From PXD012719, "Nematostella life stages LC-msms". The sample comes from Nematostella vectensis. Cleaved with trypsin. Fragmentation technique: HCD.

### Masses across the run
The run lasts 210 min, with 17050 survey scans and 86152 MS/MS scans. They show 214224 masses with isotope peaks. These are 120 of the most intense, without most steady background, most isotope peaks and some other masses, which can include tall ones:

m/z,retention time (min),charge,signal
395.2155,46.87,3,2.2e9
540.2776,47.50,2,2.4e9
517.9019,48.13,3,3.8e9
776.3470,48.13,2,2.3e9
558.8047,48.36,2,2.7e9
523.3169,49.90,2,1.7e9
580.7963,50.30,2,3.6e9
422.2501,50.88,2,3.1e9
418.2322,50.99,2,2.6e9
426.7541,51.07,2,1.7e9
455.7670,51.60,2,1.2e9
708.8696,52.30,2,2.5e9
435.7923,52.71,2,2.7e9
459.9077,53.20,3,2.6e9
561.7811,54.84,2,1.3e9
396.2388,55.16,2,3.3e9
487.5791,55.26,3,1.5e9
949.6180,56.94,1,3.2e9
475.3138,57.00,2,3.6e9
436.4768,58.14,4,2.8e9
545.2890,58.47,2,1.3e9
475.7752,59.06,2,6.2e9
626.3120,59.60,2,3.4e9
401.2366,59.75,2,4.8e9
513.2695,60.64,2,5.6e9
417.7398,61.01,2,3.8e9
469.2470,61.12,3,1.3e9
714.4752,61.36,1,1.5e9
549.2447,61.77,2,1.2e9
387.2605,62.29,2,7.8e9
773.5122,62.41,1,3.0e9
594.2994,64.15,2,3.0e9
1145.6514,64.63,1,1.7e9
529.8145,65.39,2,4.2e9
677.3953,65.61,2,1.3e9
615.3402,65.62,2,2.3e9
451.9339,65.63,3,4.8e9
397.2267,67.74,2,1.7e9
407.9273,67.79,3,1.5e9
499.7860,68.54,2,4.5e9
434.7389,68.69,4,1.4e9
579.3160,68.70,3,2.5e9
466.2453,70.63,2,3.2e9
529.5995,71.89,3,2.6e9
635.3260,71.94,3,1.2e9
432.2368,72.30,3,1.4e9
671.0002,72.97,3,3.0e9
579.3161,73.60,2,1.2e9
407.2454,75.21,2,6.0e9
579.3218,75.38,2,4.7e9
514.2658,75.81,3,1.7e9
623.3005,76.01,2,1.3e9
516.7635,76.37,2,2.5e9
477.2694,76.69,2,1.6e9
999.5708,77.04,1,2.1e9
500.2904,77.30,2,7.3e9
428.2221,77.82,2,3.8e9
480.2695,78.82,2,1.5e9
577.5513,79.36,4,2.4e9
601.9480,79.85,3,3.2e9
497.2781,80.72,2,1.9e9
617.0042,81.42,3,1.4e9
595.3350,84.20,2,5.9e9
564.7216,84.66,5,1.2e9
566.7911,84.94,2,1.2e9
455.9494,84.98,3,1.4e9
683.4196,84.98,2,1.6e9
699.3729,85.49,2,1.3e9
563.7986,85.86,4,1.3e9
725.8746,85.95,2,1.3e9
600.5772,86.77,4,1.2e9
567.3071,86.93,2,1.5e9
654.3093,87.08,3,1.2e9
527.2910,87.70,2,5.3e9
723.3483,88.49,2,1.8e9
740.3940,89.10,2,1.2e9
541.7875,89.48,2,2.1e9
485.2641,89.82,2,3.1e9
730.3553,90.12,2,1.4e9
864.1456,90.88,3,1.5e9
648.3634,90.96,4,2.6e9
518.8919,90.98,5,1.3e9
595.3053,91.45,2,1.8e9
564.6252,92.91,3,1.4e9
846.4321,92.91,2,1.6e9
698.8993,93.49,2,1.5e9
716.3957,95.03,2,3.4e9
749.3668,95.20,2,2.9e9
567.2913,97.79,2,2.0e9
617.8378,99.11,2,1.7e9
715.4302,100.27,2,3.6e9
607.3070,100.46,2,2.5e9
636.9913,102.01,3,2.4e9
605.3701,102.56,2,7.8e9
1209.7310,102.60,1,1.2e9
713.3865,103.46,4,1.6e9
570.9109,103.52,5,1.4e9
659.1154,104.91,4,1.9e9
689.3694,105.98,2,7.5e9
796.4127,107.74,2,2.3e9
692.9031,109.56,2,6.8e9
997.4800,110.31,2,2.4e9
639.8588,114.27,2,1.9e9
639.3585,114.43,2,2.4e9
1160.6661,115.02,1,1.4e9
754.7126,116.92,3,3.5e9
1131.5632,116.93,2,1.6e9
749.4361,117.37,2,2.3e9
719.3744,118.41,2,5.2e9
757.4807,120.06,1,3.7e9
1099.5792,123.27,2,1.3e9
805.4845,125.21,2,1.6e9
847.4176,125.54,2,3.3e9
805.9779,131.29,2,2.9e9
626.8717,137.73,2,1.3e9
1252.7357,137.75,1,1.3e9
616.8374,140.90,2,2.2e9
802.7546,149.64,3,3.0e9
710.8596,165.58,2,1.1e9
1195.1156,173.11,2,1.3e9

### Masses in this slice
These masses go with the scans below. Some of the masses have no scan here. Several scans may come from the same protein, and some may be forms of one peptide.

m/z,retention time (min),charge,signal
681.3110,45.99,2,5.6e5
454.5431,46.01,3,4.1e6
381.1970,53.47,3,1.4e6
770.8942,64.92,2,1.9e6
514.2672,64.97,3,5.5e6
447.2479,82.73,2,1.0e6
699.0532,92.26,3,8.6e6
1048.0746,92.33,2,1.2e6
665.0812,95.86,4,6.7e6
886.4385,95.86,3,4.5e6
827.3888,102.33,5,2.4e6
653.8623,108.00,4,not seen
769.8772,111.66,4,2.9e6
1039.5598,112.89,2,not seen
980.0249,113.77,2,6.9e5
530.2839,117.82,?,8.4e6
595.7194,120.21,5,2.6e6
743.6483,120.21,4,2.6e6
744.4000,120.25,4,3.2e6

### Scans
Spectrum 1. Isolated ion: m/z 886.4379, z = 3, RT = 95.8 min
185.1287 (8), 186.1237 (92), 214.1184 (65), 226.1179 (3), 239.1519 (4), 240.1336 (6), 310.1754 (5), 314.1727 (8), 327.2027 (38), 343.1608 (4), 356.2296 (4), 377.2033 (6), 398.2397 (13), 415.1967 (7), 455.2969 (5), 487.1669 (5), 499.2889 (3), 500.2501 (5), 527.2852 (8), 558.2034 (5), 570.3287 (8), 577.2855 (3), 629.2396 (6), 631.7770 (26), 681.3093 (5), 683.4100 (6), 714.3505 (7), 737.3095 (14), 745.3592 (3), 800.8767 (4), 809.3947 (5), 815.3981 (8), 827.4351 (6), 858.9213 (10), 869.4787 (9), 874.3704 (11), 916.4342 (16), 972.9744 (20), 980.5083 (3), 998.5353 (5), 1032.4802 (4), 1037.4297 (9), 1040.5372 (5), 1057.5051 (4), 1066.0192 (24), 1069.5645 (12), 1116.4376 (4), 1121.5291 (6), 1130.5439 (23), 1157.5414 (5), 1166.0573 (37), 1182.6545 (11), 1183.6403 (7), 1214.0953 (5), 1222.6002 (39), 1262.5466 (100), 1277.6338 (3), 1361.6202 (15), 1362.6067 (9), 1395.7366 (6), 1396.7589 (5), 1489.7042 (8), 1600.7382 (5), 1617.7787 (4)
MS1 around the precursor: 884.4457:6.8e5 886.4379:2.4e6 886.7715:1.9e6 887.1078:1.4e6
Possible peptides:
#1 NVLAEWLDVQKVPQYHC(+57.02)AETEK (prob. 99%)
From: 2,3-bisphosphoglycerate-independent phosphoglycerate mutase (NEMVEDRAFT_v1g183697, A7RZB7)
Assignments: 377.2033 -> y3 | 577.2855 -> y5 | 737.3095 -> y6 | 874.3704 -> y7 | 1037.4297 -> y8 | 1262.5466 -> y10 | 631.7770 -> y10++ | 1361.6202 -> y11 | 681.3093 -> y11++ | 1489.7042 -> y12 | 745.3592 -> y12++ | 1617.7787 -> y13 | 809.3947 -> y13++ | 858.9213 -> y14++ | 916.4342 -> y15++ | 972.9744 -> y16++ | 1066.0192 -> y17++ | 1130.5439 -> y18++ | 1166.0573 -> y19++ | 1222.6002 -> y20++ | 815.3981 -> y20+++ | 214.1184 -> b2 | 327.2027 -> b3 | 398.2397 -> b4 | 527.2852 -> b5 | 1040.5372 -> b9 | 1600.7382 -> y13-NH3 | 800.8767 -> y13-NH3++ | 1057.5051 -> y17-NH3++ | 1121.5291 -> y18-H2O++ | 1157.5414 -> y19-NH3++ | 1214.0953 -> y20-NH3++ | 310.1754 -> b3-NH3 | 186.1237 -> a2 | 499.2889 -> a5 | 185.1287 -> int LA | 226.1179 -> int PQ | 314.1727 -> int LAE | 343.1608 -> int DVQ | 356.2296 -> int VQK | 415.1967 -> int WLD | 455.2969 -> int VQKV | 500.2501 -> int LAEW

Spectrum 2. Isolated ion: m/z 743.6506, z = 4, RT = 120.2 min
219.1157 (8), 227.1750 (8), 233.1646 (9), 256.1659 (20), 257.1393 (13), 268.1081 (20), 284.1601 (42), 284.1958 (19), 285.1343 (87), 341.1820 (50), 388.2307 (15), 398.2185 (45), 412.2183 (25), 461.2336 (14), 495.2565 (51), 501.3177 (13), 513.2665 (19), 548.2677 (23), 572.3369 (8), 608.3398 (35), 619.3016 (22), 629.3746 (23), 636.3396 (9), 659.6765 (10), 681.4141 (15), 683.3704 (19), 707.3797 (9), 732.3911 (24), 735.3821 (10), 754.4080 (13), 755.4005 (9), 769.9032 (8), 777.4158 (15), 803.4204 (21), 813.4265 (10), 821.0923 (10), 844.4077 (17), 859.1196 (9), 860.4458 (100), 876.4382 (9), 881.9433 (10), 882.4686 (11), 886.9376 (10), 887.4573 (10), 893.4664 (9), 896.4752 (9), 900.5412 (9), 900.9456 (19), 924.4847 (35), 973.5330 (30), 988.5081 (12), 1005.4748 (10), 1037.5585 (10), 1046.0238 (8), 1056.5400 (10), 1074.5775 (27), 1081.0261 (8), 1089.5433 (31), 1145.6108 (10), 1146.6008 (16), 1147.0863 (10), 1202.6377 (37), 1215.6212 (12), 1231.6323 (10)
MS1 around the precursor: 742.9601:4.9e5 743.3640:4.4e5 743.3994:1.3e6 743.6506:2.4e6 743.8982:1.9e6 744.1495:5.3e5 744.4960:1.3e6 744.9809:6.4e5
Possible peptides:
#1 FHLLGLISDGGVHSHINHLFSMVEALK (prob. 90%)
From: 2,3-bisphosphoglycerate-independent phosphoglycerate mutase (NEMVEDRAFT_v1g183697, A7RZB7)
Assignments: 777.4158 -> y7 | 924.4847 -> y8 | 1037.5585 -> y9 | 769.9032 -> y13++ | 813.4265 -> y14++ | 881.9433 -> y15++ | 988.5081 -> y18++ | 1046.0238 -> y19++ | 1089.5433 -> y20++ | 1202.6377 -> y22++ | 821.0923 -> y23+++ | 896.4752 -> y25+++ | 285.1343 -> b2 | 398.2185 -> b3 | 681.4141 -> b6 | 683.3704 -> b19+++ | 732.3911 -> b20+++ | 1081.0261 -> y20-NH3++ | 257.1393 -> a2 | 284.1958 -> int LLG

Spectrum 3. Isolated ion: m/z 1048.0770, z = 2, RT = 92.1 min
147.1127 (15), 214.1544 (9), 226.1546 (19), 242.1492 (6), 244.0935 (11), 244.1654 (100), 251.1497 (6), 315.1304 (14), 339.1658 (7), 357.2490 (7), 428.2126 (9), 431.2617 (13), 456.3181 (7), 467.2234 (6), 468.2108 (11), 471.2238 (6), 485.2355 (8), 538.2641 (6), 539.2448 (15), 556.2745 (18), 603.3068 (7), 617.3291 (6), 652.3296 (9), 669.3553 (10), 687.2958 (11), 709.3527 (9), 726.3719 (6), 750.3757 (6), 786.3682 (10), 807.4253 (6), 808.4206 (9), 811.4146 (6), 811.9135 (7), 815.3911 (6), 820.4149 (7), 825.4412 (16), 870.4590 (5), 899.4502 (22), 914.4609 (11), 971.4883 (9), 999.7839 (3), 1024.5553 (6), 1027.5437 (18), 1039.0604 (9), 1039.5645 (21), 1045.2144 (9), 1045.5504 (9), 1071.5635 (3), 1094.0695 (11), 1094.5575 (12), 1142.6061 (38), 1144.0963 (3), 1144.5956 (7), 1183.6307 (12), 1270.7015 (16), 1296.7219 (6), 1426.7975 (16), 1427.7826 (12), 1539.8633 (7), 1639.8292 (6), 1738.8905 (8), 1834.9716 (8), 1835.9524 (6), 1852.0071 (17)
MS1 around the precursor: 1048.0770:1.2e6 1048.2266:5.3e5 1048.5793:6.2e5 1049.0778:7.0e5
Possible peptides:
#1 QINEAIGVKPPFETDVIPK (prob. 99%)
From: 2,3-bisphosphoglycerate-independent phosphoglycerate mutase (NEMVEDRAFT_v1g183697, A7RZB7)
Assignments: 147.1127 -> y1 | 244.1654 -> y2 | 357.2490 -> y3 | 456.3181 -> y4 | 1045.5504 -> y9 | 1142.6061 -> y10 | 1270.7015 -> y11 | 1426.7975 -> y13 | 1539.8633 -> y14 | 242.1492 -> b2 | 485.2355 -> b4 | 556.2745 -> b5 | 669.3553 -> b6 | 726.3719 -> b7 | 825.4412 -> b8 | 1639.8292 -> b15 | 820.4149 -> b15++ | 1738.8905 -> b16 | 1852.0071 -> b17 | 226.1546 -> y2-H2O | 1027.5437 -> y9-H2O | 339.1658 -> b3-NH3 | 467.2234 -> b4-H2O | 468.2108 -> b4-NH3 | 538.2641 -> b5-H2O | 539.2448 -> b5-NH3 | 652.3296 -> b6-NH3 | 709.3527 -> b7-NH3 | 807.4253 -> b8-H2O | 808.4206 -> b8-NH3 | 811.4146 -> b15-H2O++ | 811.9135 -> b15-NH3++ | 1834.9716 -> b17-NH3 | 214.1544 -> a2 | 1039.0604 -> precursor-H2O++ | 1039.5645 -> precursor-NH3++ | 244.0935 -> int NE | 315.1304 -> int NEA | 428.2126 -> int INEA | 471.2238 -> int PPFE | 687.2958 -> int PPFETD

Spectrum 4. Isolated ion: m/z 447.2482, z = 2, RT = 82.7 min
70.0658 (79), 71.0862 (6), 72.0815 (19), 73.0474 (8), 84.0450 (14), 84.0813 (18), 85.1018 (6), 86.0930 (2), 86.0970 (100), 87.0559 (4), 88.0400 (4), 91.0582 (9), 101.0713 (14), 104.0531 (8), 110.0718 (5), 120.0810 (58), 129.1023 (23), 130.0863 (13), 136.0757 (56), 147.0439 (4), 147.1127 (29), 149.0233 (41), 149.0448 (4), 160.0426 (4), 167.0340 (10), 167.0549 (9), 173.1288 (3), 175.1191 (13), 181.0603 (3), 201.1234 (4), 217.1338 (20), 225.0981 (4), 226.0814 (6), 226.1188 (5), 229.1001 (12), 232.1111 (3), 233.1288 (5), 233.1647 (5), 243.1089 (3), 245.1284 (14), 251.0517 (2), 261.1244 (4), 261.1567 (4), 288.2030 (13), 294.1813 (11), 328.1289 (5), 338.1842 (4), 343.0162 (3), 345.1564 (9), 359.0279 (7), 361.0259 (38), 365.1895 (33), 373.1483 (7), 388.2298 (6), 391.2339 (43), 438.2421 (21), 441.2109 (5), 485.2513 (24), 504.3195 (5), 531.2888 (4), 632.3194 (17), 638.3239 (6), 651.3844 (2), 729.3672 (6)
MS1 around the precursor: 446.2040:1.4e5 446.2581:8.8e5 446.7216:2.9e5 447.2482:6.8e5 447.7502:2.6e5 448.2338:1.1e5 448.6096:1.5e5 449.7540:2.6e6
Possible peptides:
#1 QNFLPFK (prob. 99%)
From: 2-hydroxyacyl-CoA lyase 2 (NEMVEDRAFT_v1g168076, A7S9N4)
Assignments: 147.1127 -> y1 | 294.1813 -> y2 | 391.2339 -> y3 | 504.3195 -> y4 | 651.3844 -> y5 | 243.1089 -> b2 | 129.1023 -> y1-H2O | 130.0863 -> y1-NH3 | 225.0981 -> b2-H2O | 226.0814 -> b2-NH3 | 373.1483 -> b3-NH3 | 485.2513 -> b4-H2O | 729.3672 -> b6-H2O | 101.0713 -> a1 | 438.2421 -> precursor-H2O++ | 217.1338 -> int PF-CO | 245.1284 -> int PF | 70.0658 -> immonium P | 84.0450 -> immonium Q-NH3 | 84.0813 -> immonium K-NH3 | 86.0970 -> immonium L/I | 87.0559 -> immonium N | 120.0810 -> immonium F

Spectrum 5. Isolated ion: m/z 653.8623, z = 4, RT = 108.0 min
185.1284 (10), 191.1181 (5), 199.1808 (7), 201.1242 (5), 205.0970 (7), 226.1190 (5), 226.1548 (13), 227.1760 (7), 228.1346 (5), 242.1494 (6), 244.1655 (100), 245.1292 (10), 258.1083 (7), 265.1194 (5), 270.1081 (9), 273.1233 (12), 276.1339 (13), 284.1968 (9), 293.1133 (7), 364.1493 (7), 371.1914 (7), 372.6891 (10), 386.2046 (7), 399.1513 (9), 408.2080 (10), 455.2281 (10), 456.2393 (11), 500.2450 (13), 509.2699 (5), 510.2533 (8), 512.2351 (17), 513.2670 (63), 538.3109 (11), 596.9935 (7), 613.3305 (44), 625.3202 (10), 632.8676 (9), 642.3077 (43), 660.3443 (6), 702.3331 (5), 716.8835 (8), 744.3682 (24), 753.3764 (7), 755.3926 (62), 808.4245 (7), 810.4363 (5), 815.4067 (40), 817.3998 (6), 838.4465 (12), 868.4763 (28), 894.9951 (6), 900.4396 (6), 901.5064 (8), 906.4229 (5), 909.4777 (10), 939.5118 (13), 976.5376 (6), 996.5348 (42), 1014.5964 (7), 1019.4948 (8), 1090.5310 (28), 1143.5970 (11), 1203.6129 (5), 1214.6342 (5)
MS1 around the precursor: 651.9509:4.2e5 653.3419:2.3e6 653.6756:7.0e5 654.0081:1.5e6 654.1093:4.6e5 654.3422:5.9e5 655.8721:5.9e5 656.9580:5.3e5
Possible peptides: not identified

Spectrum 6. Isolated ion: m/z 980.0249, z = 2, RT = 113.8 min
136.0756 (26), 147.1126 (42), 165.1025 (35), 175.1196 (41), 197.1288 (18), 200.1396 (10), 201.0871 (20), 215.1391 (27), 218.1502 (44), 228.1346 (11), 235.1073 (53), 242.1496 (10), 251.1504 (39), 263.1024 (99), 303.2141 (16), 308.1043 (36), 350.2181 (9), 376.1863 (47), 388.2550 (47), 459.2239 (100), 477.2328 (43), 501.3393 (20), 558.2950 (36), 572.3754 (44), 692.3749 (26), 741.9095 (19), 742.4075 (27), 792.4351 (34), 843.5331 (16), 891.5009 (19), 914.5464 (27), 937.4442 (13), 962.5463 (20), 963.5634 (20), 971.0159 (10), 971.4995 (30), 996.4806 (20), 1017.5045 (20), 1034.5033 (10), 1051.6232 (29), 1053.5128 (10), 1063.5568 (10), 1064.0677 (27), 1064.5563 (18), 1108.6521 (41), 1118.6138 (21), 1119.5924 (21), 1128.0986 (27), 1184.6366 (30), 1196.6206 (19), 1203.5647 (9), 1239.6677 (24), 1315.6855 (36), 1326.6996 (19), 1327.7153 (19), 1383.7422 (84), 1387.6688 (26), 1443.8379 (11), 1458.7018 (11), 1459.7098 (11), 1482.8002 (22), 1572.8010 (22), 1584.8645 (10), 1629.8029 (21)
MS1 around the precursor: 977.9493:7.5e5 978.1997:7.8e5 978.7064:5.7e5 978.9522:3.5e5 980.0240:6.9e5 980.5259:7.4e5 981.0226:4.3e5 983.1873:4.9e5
Possible peptides:
#1 DFLTVGSMGHASAIALGIAK (prob. 99%)
From: 2-hydroxyacyl-CoA lyase 2 (NEMVEDRAFT_v1g168076, A7S9N4)
Assignments: 147.1126 -> y1 | 218.1502 -> y2 | 388.2550 -> y4 | 501.3393 -> y5 | 572.3754 -> y6 | 843.5331 -> y9 | 1051.6232 -> y11 | 1108.6521 -> y12 | 1383.7422 -> y15 | 692.3749 -> y15++ | 1482.8002 -> y16 | 741.9095 -> y16++ | 792.4351 -> y17++ | 263.1024 -> b2 | 376.1863 -> b3 | 477.2328 -> b4 | 1387.6688 -> b14 | 1458.7018 -> b15 | 200.1396 -> y2-H2O | 459.2239 -> b4-H2O | 558.2950 -> b5-H2O | 235.1073 -> a2 | 971.0159 -> precursor-H2O++ | 971.4995 -> precursor-NH3++ | 197.1288 -> int LT-H2O | 215.1391 -> int LT | 242.1496 -> int ALG | 742.4075 -> y16++ isotope | 1459.7098 -> b15 isotope

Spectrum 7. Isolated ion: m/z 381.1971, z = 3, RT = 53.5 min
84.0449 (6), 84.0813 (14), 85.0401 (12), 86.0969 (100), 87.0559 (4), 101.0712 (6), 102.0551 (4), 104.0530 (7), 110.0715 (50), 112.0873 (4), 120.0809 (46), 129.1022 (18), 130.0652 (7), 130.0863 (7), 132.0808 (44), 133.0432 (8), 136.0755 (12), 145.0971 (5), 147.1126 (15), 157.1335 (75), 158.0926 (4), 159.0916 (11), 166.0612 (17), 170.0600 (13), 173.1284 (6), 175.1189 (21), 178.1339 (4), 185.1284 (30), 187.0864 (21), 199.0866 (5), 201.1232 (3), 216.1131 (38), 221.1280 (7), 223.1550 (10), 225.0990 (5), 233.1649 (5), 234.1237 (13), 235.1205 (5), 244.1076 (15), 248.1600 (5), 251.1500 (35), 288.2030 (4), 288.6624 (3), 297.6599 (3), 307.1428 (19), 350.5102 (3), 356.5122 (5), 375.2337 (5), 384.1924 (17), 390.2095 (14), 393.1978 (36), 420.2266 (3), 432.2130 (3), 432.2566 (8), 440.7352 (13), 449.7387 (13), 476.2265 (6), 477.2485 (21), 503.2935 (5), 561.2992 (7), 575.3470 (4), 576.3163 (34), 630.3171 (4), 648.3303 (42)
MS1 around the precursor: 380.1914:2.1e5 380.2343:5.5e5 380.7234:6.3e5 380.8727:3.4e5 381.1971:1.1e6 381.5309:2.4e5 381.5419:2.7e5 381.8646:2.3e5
Possible peptides:
#1 GWLHSEGSLR (prob. 99%)
From: Uncharacterized protein (NEMVEDRAFT_v1g90669, A7RR81)
Assignments: 175.1189 -> y1 | 288.2030 -> y2 | 375.2337 -> y3 | 432.2566 -> y4 | 561.2992 -> y5 | 648.3303 -> y6 | 393.1978 -> y7++ | 449.7387 -> y8++ | 244.1076 -> b2 | 158.0926 -> y1-NH3 | 630.3171 -> y6-H2O | 384.1924 -> y7-H2O++ | 440.7352 -> y8-H2O++ | 216.1131 -> a2 | 84.0449 -> immonium E-H2O | 86.0969 -> immonium L/I | 102.0551 -> immonium E | 110.0715 -> immonium H | 112.0873 -> immonium R-NH3 | 159.0916 -> immonium W

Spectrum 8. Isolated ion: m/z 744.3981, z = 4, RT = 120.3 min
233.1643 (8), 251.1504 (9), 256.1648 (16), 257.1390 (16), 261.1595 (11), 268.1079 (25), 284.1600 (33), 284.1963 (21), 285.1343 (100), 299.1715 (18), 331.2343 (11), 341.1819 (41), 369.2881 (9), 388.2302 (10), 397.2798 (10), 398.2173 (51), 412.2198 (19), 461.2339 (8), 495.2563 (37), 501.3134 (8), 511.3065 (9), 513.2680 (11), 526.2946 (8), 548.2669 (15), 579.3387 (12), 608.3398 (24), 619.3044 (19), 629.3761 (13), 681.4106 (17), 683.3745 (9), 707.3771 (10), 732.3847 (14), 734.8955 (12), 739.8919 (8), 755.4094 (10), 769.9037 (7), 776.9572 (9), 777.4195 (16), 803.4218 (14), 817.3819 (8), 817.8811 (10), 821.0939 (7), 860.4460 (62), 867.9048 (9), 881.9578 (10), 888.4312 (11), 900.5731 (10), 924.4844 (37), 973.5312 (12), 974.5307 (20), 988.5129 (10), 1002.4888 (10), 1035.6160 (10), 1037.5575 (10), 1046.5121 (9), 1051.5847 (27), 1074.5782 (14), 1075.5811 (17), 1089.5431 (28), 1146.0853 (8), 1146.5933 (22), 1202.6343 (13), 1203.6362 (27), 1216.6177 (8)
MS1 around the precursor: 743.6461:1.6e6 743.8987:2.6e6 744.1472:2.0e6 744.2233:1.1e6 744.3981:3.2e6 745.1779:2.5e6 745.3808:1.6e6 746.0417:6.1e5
Possible peptides:
#1 FHLLGLISDGGVHSHINHLFSMVEALK picked at isotope +3 (prob. 99%)
From: 2,3-bisphosphoglycerate-independent phosphoglycerate mutase (NEMVEDRAFT_v1g183697, A7RZB7)
Assignments: 331.2343 -> y3 | 777.4195 -> y7 | 924.4844 -> y8 | 1037.5575 -> y9 | 769.9037 -> y13++ | 881.9578 -> y15++ | 988.5129 -> y18++ | 1089.5431 -> y20++ | 1146.0853 -> y21++ | 1202.6343 -> y22++ | 821.0939 -> y23+++ | 285.1343 -> b2 | 398.2173 -> b3 | 511.3065 -> b4 | 681.4106 -> b6 | 683.3745 -> b19+++ | 732.3847 -> b20+++ | 257.1390 -> a2 | 284.1963 -> int LLG | 397.2798 -> int LLGL | 1146.5933 -> y21++ isotope

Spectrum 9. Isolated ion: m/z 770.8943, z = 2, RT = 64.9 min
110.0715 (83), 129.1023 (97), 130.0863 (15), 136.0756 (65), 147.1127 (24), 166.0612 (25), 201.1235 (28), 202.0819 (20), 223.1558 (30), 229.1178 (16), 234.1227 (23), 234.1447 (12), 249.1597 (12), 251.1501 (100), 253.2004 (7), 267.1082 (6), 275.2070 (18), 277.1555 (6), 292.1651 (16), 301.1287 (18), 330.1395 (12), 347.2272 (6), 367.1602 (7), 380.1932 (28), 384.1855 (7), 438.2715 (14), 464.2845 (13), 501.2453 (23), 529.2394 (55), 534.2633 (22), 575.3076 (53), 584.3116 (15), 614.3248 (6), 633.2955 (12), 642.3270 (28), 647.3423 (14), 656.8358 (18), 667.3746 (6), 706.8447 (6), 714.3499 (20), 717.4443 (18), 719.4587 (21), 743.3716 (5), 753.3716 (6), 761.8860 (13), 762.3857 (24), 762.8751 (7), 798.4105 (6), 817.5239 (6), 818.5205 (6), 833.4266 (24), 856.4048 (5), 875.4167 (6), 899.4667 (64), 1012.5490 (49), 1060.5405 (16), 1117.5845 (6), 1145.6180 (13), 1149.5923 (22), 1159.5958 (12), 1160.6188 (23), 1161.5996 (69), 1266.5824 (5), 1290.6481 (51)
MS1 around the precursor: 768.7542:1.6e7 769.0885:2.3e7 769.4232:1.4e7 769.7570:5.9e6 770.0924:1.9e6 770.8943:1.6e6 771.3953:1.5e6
Possible peptides:
#1 DLYHITMTQYKK (prob. 99%)
From: 2,3-bisphosphoglycerate-independent phosphoglycerate mutase (NEMVEDRAFT_v1g183697, A7RZB7)
Assignments: 147.1127 -> y1 | 275.2070 -> y2 | 438.2715 -> y3 | 667.3746 -> y5 | 798.4105 -> y6 | 899.4667 -> y7 | 1012.5490 -> y8 | 575.3076 -> y9++ | 656.8358 -> y10++ | 229.1178 -> b2 | 529.2394 -> b4 | 642.3270 -> b5 | 743.3716 -> b6 | 1266.5824 -> b10 | 129.1023 -> y1-H2O | 130.0863 -> y1-NH3 | 856.4048 -> b7-H2O | 201.1235 -> a2 | 501.2453 -> a4 | 614.3248 -> a5 | 761.8860 -> precursor-H2O++ | 762.3857 -> precursor-NH3++ | 223.1558 -> int HI-CO | 249.1597 -> int LY-CO | 251.1501 -> int HI | 277.1555 -> int LY | 292.1651 -> int YK | 301.1287 -> int YH | 110.0715 -> immonium H | 136.0756 -> immonium Y

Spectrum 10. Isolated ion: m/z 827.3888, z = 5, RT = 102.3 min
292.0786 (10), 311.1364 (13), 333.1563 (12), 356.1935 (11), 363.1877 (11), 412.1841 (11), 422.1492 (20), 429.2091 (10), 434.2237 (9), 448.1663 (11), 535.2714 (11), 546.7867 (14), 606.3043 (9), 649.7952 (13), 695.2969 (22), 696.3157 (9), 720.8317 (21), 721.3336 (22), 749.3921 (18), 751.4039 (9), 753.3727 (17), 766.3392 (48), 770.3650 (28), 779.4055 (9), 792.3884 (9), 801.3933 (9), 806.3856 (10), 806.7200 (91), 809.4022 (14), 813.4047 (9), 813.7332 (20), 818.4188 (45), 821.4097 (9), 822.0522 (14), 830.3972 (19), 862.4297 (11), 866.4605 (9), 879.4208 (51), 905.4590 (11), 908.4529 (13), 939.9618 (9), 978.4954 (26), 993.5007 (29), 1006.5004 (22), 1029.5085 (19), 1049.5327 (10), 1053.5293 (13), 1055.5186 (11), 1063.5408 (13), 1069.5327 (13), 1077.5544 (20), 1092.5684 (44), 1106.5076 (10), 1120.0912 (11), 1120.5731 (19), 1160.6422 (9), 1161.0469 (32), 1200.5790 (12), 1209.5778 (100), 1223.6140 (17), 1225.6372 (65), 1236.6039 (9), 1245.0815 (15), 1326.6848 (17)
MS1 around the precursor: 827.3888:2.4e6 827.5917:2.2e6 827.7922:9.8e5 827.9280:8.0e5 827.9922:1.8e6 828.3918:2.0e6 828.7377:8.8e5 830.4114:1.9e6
Possible peptides:
#1 AIESGKYPFVMC(+57.02)NFAPPDMVGHTGKYDAAVIAC(+57.02)TATDK (prob. 90%)
From: 2,3-bisphosphoglycerate-independent phosphoglycerate mutase (NEMVEDRAFT_v1g183697, A7RZB7)
Assignments: 363.1877 -> y3 | 434.2237 -> y4 | 535.2714 -> y5 | 695.2969 -> y6 | 766.3392 -> y7 | 879.4208 -> y8 | 978.4954 -> y9 | 1049.5327 -> y10 | 1120.5731 -> y11 | 792.3884 -> y15++ | 939.9618 -> y18++ | 1161.0469 -> y22++ | 1209.5778 -> y23++ | 806.7200 -> y23+++ | 1245.0815 -> y24++ | 830.3972 -> y24+++ | 749.3921 -> b7 | 993.5007 -> b9 | 1092.5684 -> b10 | 546.7867 -> b10++ | 1223.6140 -> b11 | 1200.5790 -> y23-H2O++ | 292.0786 -> int MC(+57.02) | 333.1563 -> int NFA | 422.1492 -> int C(+57.02)NF

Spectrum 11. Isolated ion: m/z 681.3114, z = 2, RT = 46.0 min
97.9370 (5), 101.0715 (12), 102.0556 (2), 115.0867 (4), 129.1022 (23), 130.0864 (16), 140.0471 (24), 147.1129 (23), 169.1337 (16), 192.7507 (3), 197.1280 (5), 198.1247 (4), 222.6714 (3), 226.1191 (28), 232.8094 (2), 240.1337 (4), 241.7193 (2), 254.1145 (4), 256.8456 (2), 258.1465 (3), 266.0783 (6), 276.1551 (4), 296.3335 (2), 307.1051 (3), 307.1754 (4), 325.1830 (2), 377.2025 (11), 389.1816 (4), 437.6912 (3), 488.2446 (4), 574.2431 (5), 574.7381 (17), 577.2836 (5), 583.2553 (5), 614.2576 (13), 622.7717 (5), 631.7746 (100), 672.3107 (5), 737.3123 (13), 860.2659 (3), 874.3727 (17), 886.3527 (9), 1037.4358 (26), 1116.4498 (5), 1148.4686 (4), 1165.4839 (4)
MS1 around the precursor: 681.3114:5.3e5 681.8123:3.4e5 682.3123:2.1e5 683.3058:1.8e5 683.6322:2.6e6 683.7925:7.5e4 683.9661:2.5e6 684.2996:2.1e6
Against scan 1, the neutral mass is about 1295.68 Da lighter. Recurring here: that scan's y3, y5, y6, y7, y8 and y10++.
Possible peptides:
#1 VPQYHC(+57.02)AETEK (prob. 99%)
From: 2,3-bisphosphoglycerate-independent phosphoglycerate mutase (NEMVEDRAFT_v1g183697, A7RZB7)
Assignments: 147.1129 -> y1 | 276.1551 -> y2 | 377.2025 -> y3 | 577.2836 -> y5 | 737.3123 -> y6 | 874.3727 -> y7 | 437.6912 -> y7++ | 1037.4358 -> y8 | 1165.4839 -> y9 | 583.2553 -> y9++ | 631.7746 -> y10++ | 197.1280 -> b2 | 325.1830 -> b3 | 488.2446 -> b4 | 129.1022 -> y1-H2O | 130.0864 -> y1-NH3 | 258.1465 -> y2-H2O | 1148.4686 -> y9-NH3 | 574.2431 -> y9-H2O++ | 574.7381 -> y9-NH3++ | 622.7717 -> y10-H2O++ | 307.1754 -> b3-H2O | 169.1337 -> a2 | 672.3107 -> precursor-H2O++ | 198.1247 -> int PQ-CO | 226.1191 -> int PQ | 389.1816 -> int PQY | 101.0715 -> immonium Q | 102.0556 -> immonium E

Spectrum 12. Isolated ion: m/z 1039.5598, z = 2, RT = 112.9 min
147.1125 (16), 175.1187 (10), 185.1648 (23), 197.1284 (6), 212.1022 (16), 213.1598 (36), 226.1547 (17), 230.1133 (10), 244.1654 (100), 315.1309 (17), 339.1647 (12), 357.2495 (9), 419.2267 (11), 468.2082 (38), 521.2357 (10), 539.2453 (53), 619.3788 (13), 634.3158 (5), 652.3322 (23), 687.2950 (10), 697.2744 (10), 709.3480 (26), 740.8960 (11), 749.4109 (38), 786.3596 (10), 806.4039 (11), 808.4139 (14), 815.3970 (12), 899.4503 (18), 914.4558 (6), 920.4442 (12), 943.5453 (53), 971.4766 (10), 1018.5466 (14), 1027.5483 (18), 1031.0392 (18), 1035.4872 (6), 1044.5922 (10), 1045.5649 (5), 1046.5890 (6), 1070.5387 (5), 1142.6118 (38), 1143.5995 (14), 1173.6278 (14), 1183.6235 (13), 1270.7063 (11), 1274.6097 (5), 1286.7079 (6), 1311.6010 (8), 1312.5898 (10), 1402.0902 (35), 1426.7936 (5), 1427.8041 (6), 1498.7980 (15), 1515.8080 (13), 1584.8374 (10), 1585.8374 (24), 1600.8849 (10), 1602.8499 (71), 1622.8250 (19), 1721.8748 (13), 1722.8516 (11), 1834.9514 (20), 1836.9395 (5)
Relative to scan 3, the neutral mass is about 17.03 Da lighter. The peaks in common include that scan's y1, y2, y3, y9, y10, y11 and y13. Shifted by that mass: that scan's b4 to 468.2082, b5 to 539.2453, b6 to 652.3322, b7 to 709.3480, b8 to 808.4139.
Possible peptides:
#1 (-17.03)-QINEAIGVKPPFETDVIPK (prob. 99%)
From: 2,3-bisphosphoglycerate-independent phosphoglycerate mutase (NEMVEDRAFT_v1g183697, A7RZB7)
Assignments: 147.1125 -> y1 | 244.1654 -> y2 | 357.2495 -> y3 | 1045.5649 -> y9 | 1142.6118 -> y10 | 1270.7063 -> y11 | 1426.7936 -> y13 | 339.1647 -> b3 | 468.2082 -> b4 | 539.2453 -> b5 | 652.3322 -> b6 | 709.3480 -> b7 | 808.4139 -> b8 | 1622.8250 -> b15 | 1721.8748 -> b16 | 1834.9514 -> b17 | 226.1547 -> y2-H2O | 1027.5483 -> y9-H2O | 521.2357 -> b5-H2O | 634.3158 -> b6-H2O | 197.1284 -> a2 | 1031.0392 -> precursor-NH3++ | 185.1648 -> int VI-CO | 213.1598 -> int VI | 315.1309 -> int NEA | 687.2950 -> int PPFETD | 1427.8041 -> y13 isotope

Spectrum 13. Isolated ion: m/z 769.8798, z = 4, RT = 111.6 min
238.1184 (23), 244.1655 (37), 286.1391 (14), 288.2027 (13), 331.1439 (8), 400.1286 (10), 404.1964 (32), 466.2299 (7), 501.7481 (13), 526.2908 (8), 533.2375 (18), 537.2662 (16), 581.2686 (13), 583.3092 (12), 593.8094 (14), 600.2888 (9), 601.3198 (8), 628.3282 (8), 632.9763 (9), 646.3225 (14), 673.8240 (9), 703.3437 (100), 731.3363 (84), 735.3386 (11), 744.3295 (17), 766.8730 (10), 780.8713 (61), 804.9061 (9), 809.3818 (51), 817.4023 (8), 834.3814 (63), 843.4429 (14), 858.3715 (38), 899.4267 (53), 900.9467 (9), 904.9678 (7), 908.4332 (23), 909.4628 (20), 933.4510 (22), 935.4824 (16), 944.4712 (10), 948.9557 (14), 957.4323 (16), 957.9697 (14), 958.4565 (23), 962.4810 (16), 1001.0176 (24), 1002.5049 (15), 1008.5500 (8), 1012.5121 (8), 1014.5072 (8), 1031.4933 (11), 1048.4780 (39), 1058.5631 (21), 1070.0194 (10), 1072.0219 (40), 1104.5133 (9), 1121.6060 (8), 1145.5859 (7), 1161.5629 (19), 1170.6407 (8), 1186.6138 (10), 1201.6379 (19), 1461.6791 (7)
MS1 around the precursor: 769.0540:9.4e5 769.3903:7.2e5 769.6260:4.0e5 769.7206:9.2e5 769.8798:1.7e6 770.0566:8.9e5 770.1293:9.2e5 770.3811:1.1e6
Possible peptides:
#1 FRQFTHNAALC(+57.02)DVGPTVLDVMGLEC(+57.02)PK picked at isotope +1 (prob. 99%)
From: 2,3-bisphosphoglycerate-independent phosphoglycerate mutase (NEMVEDRAFT_v1g183697, A7RZB7)
Assignments: 244.1655 -> y2 | 404.1964 -> y3 | 533.2375 -> y4 | 646.3225 -> y5 | 703.3437 -> y6 | 834.3814 -> y7 | 933.4510 -> y8 | 1048.4780 -> y9 | 1161.5629 -> y10 | 817.4023 -> b6 | 466.2299 -> b7++ | 501.7481 -> b8++ | 537.2662 -> b9++ | 1186.6138 -> b10 | 593.8094 -> b10++ | 673.8240 -> b11++ | 1461.6791 -> b12 | 731.3363 -> b12++ | 780.8713 -> b13++ | 809.3818 -> b14++ | 908.4332 -> b16++ | 957.9697 -> b17++ | 1014.5072 -> b18++ | 1072.0219 -> b19++ | 899.4267 -> b16-H2O++ | 948.9557 -> b17-H2O++

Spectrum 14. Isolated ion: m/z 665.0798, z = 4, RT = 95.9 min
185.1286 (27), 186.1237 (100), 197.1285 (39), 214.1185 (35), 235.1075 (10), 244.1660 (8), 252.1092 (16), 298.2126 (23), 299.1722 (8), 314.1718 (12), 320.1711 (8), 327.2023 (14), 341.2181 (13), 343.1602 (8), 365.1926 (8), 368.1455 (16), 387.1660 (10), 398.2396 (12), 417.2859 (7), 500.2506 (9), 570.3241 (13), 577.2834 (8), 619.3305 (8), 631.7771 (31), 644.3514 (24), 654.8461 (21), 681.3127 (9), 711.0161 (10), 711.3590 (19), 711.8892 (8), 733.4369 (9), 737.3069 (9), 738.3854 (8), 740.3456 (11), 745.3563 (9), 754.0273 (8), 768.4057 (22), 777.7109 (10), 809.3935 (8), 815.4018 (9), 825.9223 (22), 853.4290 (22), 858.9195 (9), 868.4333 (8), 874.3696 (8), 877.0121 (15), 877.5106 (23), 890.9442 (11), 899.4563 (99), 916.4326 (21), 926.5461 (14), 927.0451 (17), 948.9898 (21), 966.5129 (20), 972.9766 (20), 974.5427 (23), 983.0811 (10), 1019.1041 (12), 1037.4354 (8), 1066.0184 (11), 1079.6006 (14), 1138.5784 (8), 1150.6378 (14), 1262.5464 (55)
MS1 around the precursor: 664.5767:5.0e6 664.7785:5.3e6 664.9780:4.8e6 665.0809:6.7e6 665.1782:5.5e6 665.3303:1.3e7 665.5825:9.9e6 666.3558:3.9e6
Same neutral mass as scan 1, at another charge and at about the same time. Recurring here: scan 1's y11++, y12++, y13++, y14++, y15++, y16++, y17++ and y20+++.
Possible peptides:
#1 NVLAEWLDVQKVPQYHC(+57.02)AETEK (prob. 99%)
From: 2,3-bisphosphoglycerate-independent phosphoglycerate mutase (NEMVEDRAFT_v1g183697, A7RZB7)
Assignments: 577.2834 -> y5 | 737.3069 -> y6 | 874.3696 -> y7 | 1037.4354 -> y8 | 1262.5464 -> y10 | 631.7771 -> y10++ | 681.3127 -> y11++ | 745.3563 -> y12++ | 809.3935 -> y13++ | 858.9195 -> y14++ | 916.4326 -> y15++ | 972.9766 -> y16++ | 1066.0184 -> y17++ | 711.0161 -> y17+++ | 754.0273 -> y18+++ | 777.7109 -> y19+++ | 815.4018 -> y20+++ | 214.1185 -> b2 | 327.2023 -> b3 | 398.2396 -> b4 | 186.1237 -> a2 | 314.1718 -> int LAE | 343.1602 -> int DVQ | 387.1660 -> int AEW | 500.2506 -> int LAEW

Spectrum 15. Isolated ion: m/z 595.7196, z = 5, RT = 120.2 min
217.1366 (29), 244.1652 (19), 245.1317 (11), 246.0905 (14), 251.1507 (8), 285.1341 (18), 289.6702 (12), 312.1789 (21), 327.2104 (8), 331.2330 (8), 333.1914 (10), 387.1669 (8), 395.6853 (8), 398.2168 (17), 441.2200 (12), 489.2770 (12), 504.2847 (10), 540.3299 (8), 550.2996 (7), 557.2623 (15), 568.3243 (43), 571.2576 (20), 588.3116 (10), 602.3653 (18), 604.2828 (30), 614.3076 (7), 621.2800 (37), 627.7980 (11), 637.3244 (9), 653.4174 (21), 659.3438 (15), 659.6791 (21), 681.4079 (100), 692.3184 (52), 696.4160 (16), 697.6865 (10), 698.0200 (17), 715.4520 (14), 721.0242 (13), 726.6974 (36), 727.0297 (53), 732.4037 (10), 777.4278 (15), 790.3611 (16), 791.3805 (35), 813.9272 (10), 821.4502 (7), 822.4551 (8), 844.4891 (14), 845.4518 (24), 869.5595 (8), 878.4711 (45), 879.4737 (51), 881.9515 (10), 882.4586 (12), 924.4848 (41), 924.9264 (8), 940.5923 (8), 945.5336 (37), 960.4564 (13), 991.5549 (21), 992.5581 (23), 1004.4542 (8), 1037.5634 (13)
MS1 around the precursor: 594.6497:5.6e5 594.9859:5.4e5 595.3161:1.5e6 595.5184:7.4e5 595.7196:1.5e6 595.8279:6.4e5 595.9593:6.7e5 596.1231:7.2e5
Possible peptides:
#1 FHLLGLISDGGVHSHINHLFSMVEALK picked at isotope +3 (prob. 90%)
From: 2,3-bisphosphoglycerate-independent phosphoglycerate mutase (NEMVEDRAFT_v1g183697, A7RZB7)
Assignments: 331.2330 -> y3 | 924.4848 -> y8 | 1037.5634 -> y9 | 881.9515 -> y15++ | 588.3116 -> y15+++ | 659.3438 -> y18+++ | 697.6865 -> y19+++ | 726.6974 -> y20+++ | 285.1341 -> b2 | 398.2168 -> b3 | 568.3243 -> b5 | 681.4079 -> b6 | 540.3299 -> a5 | 653.4174 -> a6 | 659.6791 -> y18+++ isotope | 698.0200 -> y19+++ isotope | 727.0297 -> y20+++ isotope | 882.4586 -> y15++ isotope

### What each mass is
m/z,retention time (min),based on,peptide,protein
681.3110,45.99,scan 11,VPQYHC(+57.02)AETEK,"2,3-bisphosphoglycerate-independent phosphoglycerate mutase (A7RZB7)"
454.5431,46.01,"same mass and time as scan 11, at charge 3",VPQYHC(+57.02)AETEK,"2,3-bisphosphoglycerate-independent phosphoglycerate mutase (A7RZB7)"
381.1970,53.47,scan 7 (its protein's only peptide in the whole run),GWLHSEGSLR,Uncharacterized protein (A7RR81) (rests on one peptide)
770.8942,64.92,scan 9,DLYHITMTQYKK,"2,3-bisphosphoglycerate-independent phosphoglycerate mutase (A7RZB7)"
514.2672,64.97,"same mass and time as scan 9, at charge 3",DLYHITMTQYKK,"2,3-bisphosphoglycerate-independent phosphoglycerate mutase (A7RZB7)"
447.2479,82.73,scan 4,QNFLPFK,2-hydroxyacyl-CoA lyase 2 (A7S9N4)
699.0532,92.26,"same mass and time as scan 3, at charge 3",QINEAIGVKPPFETDVIPK,"2,3-bisphosphoglycerate-independent phosphoglycerate mutase (A7RZB7)"
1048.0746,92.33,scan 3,QINEAIGVKPPFETDVIPK,"2,3-bisphosphoglycerate-independent phosphoglycerate mutase (A7RZB7)"
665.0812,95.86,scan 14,NVLAEWLDVQKVPQYHC(+57.02)AETEK,"2,3-bisphosphoglycerate-independent phosphoglycerate mutase (A7RZB7)"
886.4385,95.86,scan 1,NVLAEWLDVQKVPQYHC(+57.02)AETEK,"2,3-bisphosphoglycerate-independent phosphoglycerate mutase (A7RZB7)"
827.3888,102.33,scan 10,AIESGKYPFVMC(+57.02)NFAPPDMVGHTGKYDAAVIAC(+57.02)TATDK,"2,3-bisphosphoglycerate-independent phosphoglycerate mutase (A7RZB7)"
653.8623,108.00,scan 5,unlabelled,-
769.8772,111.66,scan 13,FRQFTHNAALC(+57.02)DVGPTVLDVMGLEC(+57.02)PK picked at isotope +1,"2,3-bisphosphoglycerate-independent phosphoglycerate mutase (A7RZB7)"
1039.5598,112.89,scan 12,(-17.03)-QINEAIGVKPPFETDVIPK,"2,3-bisphosphoglycerate-independent phosphoglycerate mutase (A7RZB7)"
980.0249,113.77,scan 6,DFLTVGSMGHASAIALGIAK,2-hydroxyacyl-CoA lyase 2 (A7S9N4)
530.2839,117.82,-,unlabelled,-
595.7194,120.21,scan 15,FHLLGLISDGGVHSHINHLFSMVEALK picked at isotope +3,"2,3-bisphosphoglycerate-independent phosphoglycerate mutase (A7RZB7)"
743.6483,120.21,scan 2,FHLLGLISDGGVHSHINHLFSMVEALK,"2,3-bisphosphoglycerate-independent phosphoglycerate mutase (A7RZB7)"
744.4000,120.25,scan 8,FHLLGLISDGGVHSHINHLFSMVEALK picked at isotope +3,"2,3-bisphosphoglycerate-independent phosphoglycerate mutase (A7RZB7)"

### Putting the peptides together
- Scans 1, 2, 3, 8, 9, 10, 11, 12, 13, 14 and 15: 7 peptides of 2,3-bisphosphoglycerate-independent phosphoglycerate mutase (NEMVEDRAFT_v1g183697, A7RZB7). These scans cover residues 115-141, 272-302, 317-338, 388-425 and 479-505 of its 515 residues.
- Scans 4 and 6: 2 peptides of 2-hydroxyacyl-CoA lyase 2 (NEMVEDRAFT_v1g168076, A7S9N4). These scans cover residues 239-245 and 299-318 of its 450 residues.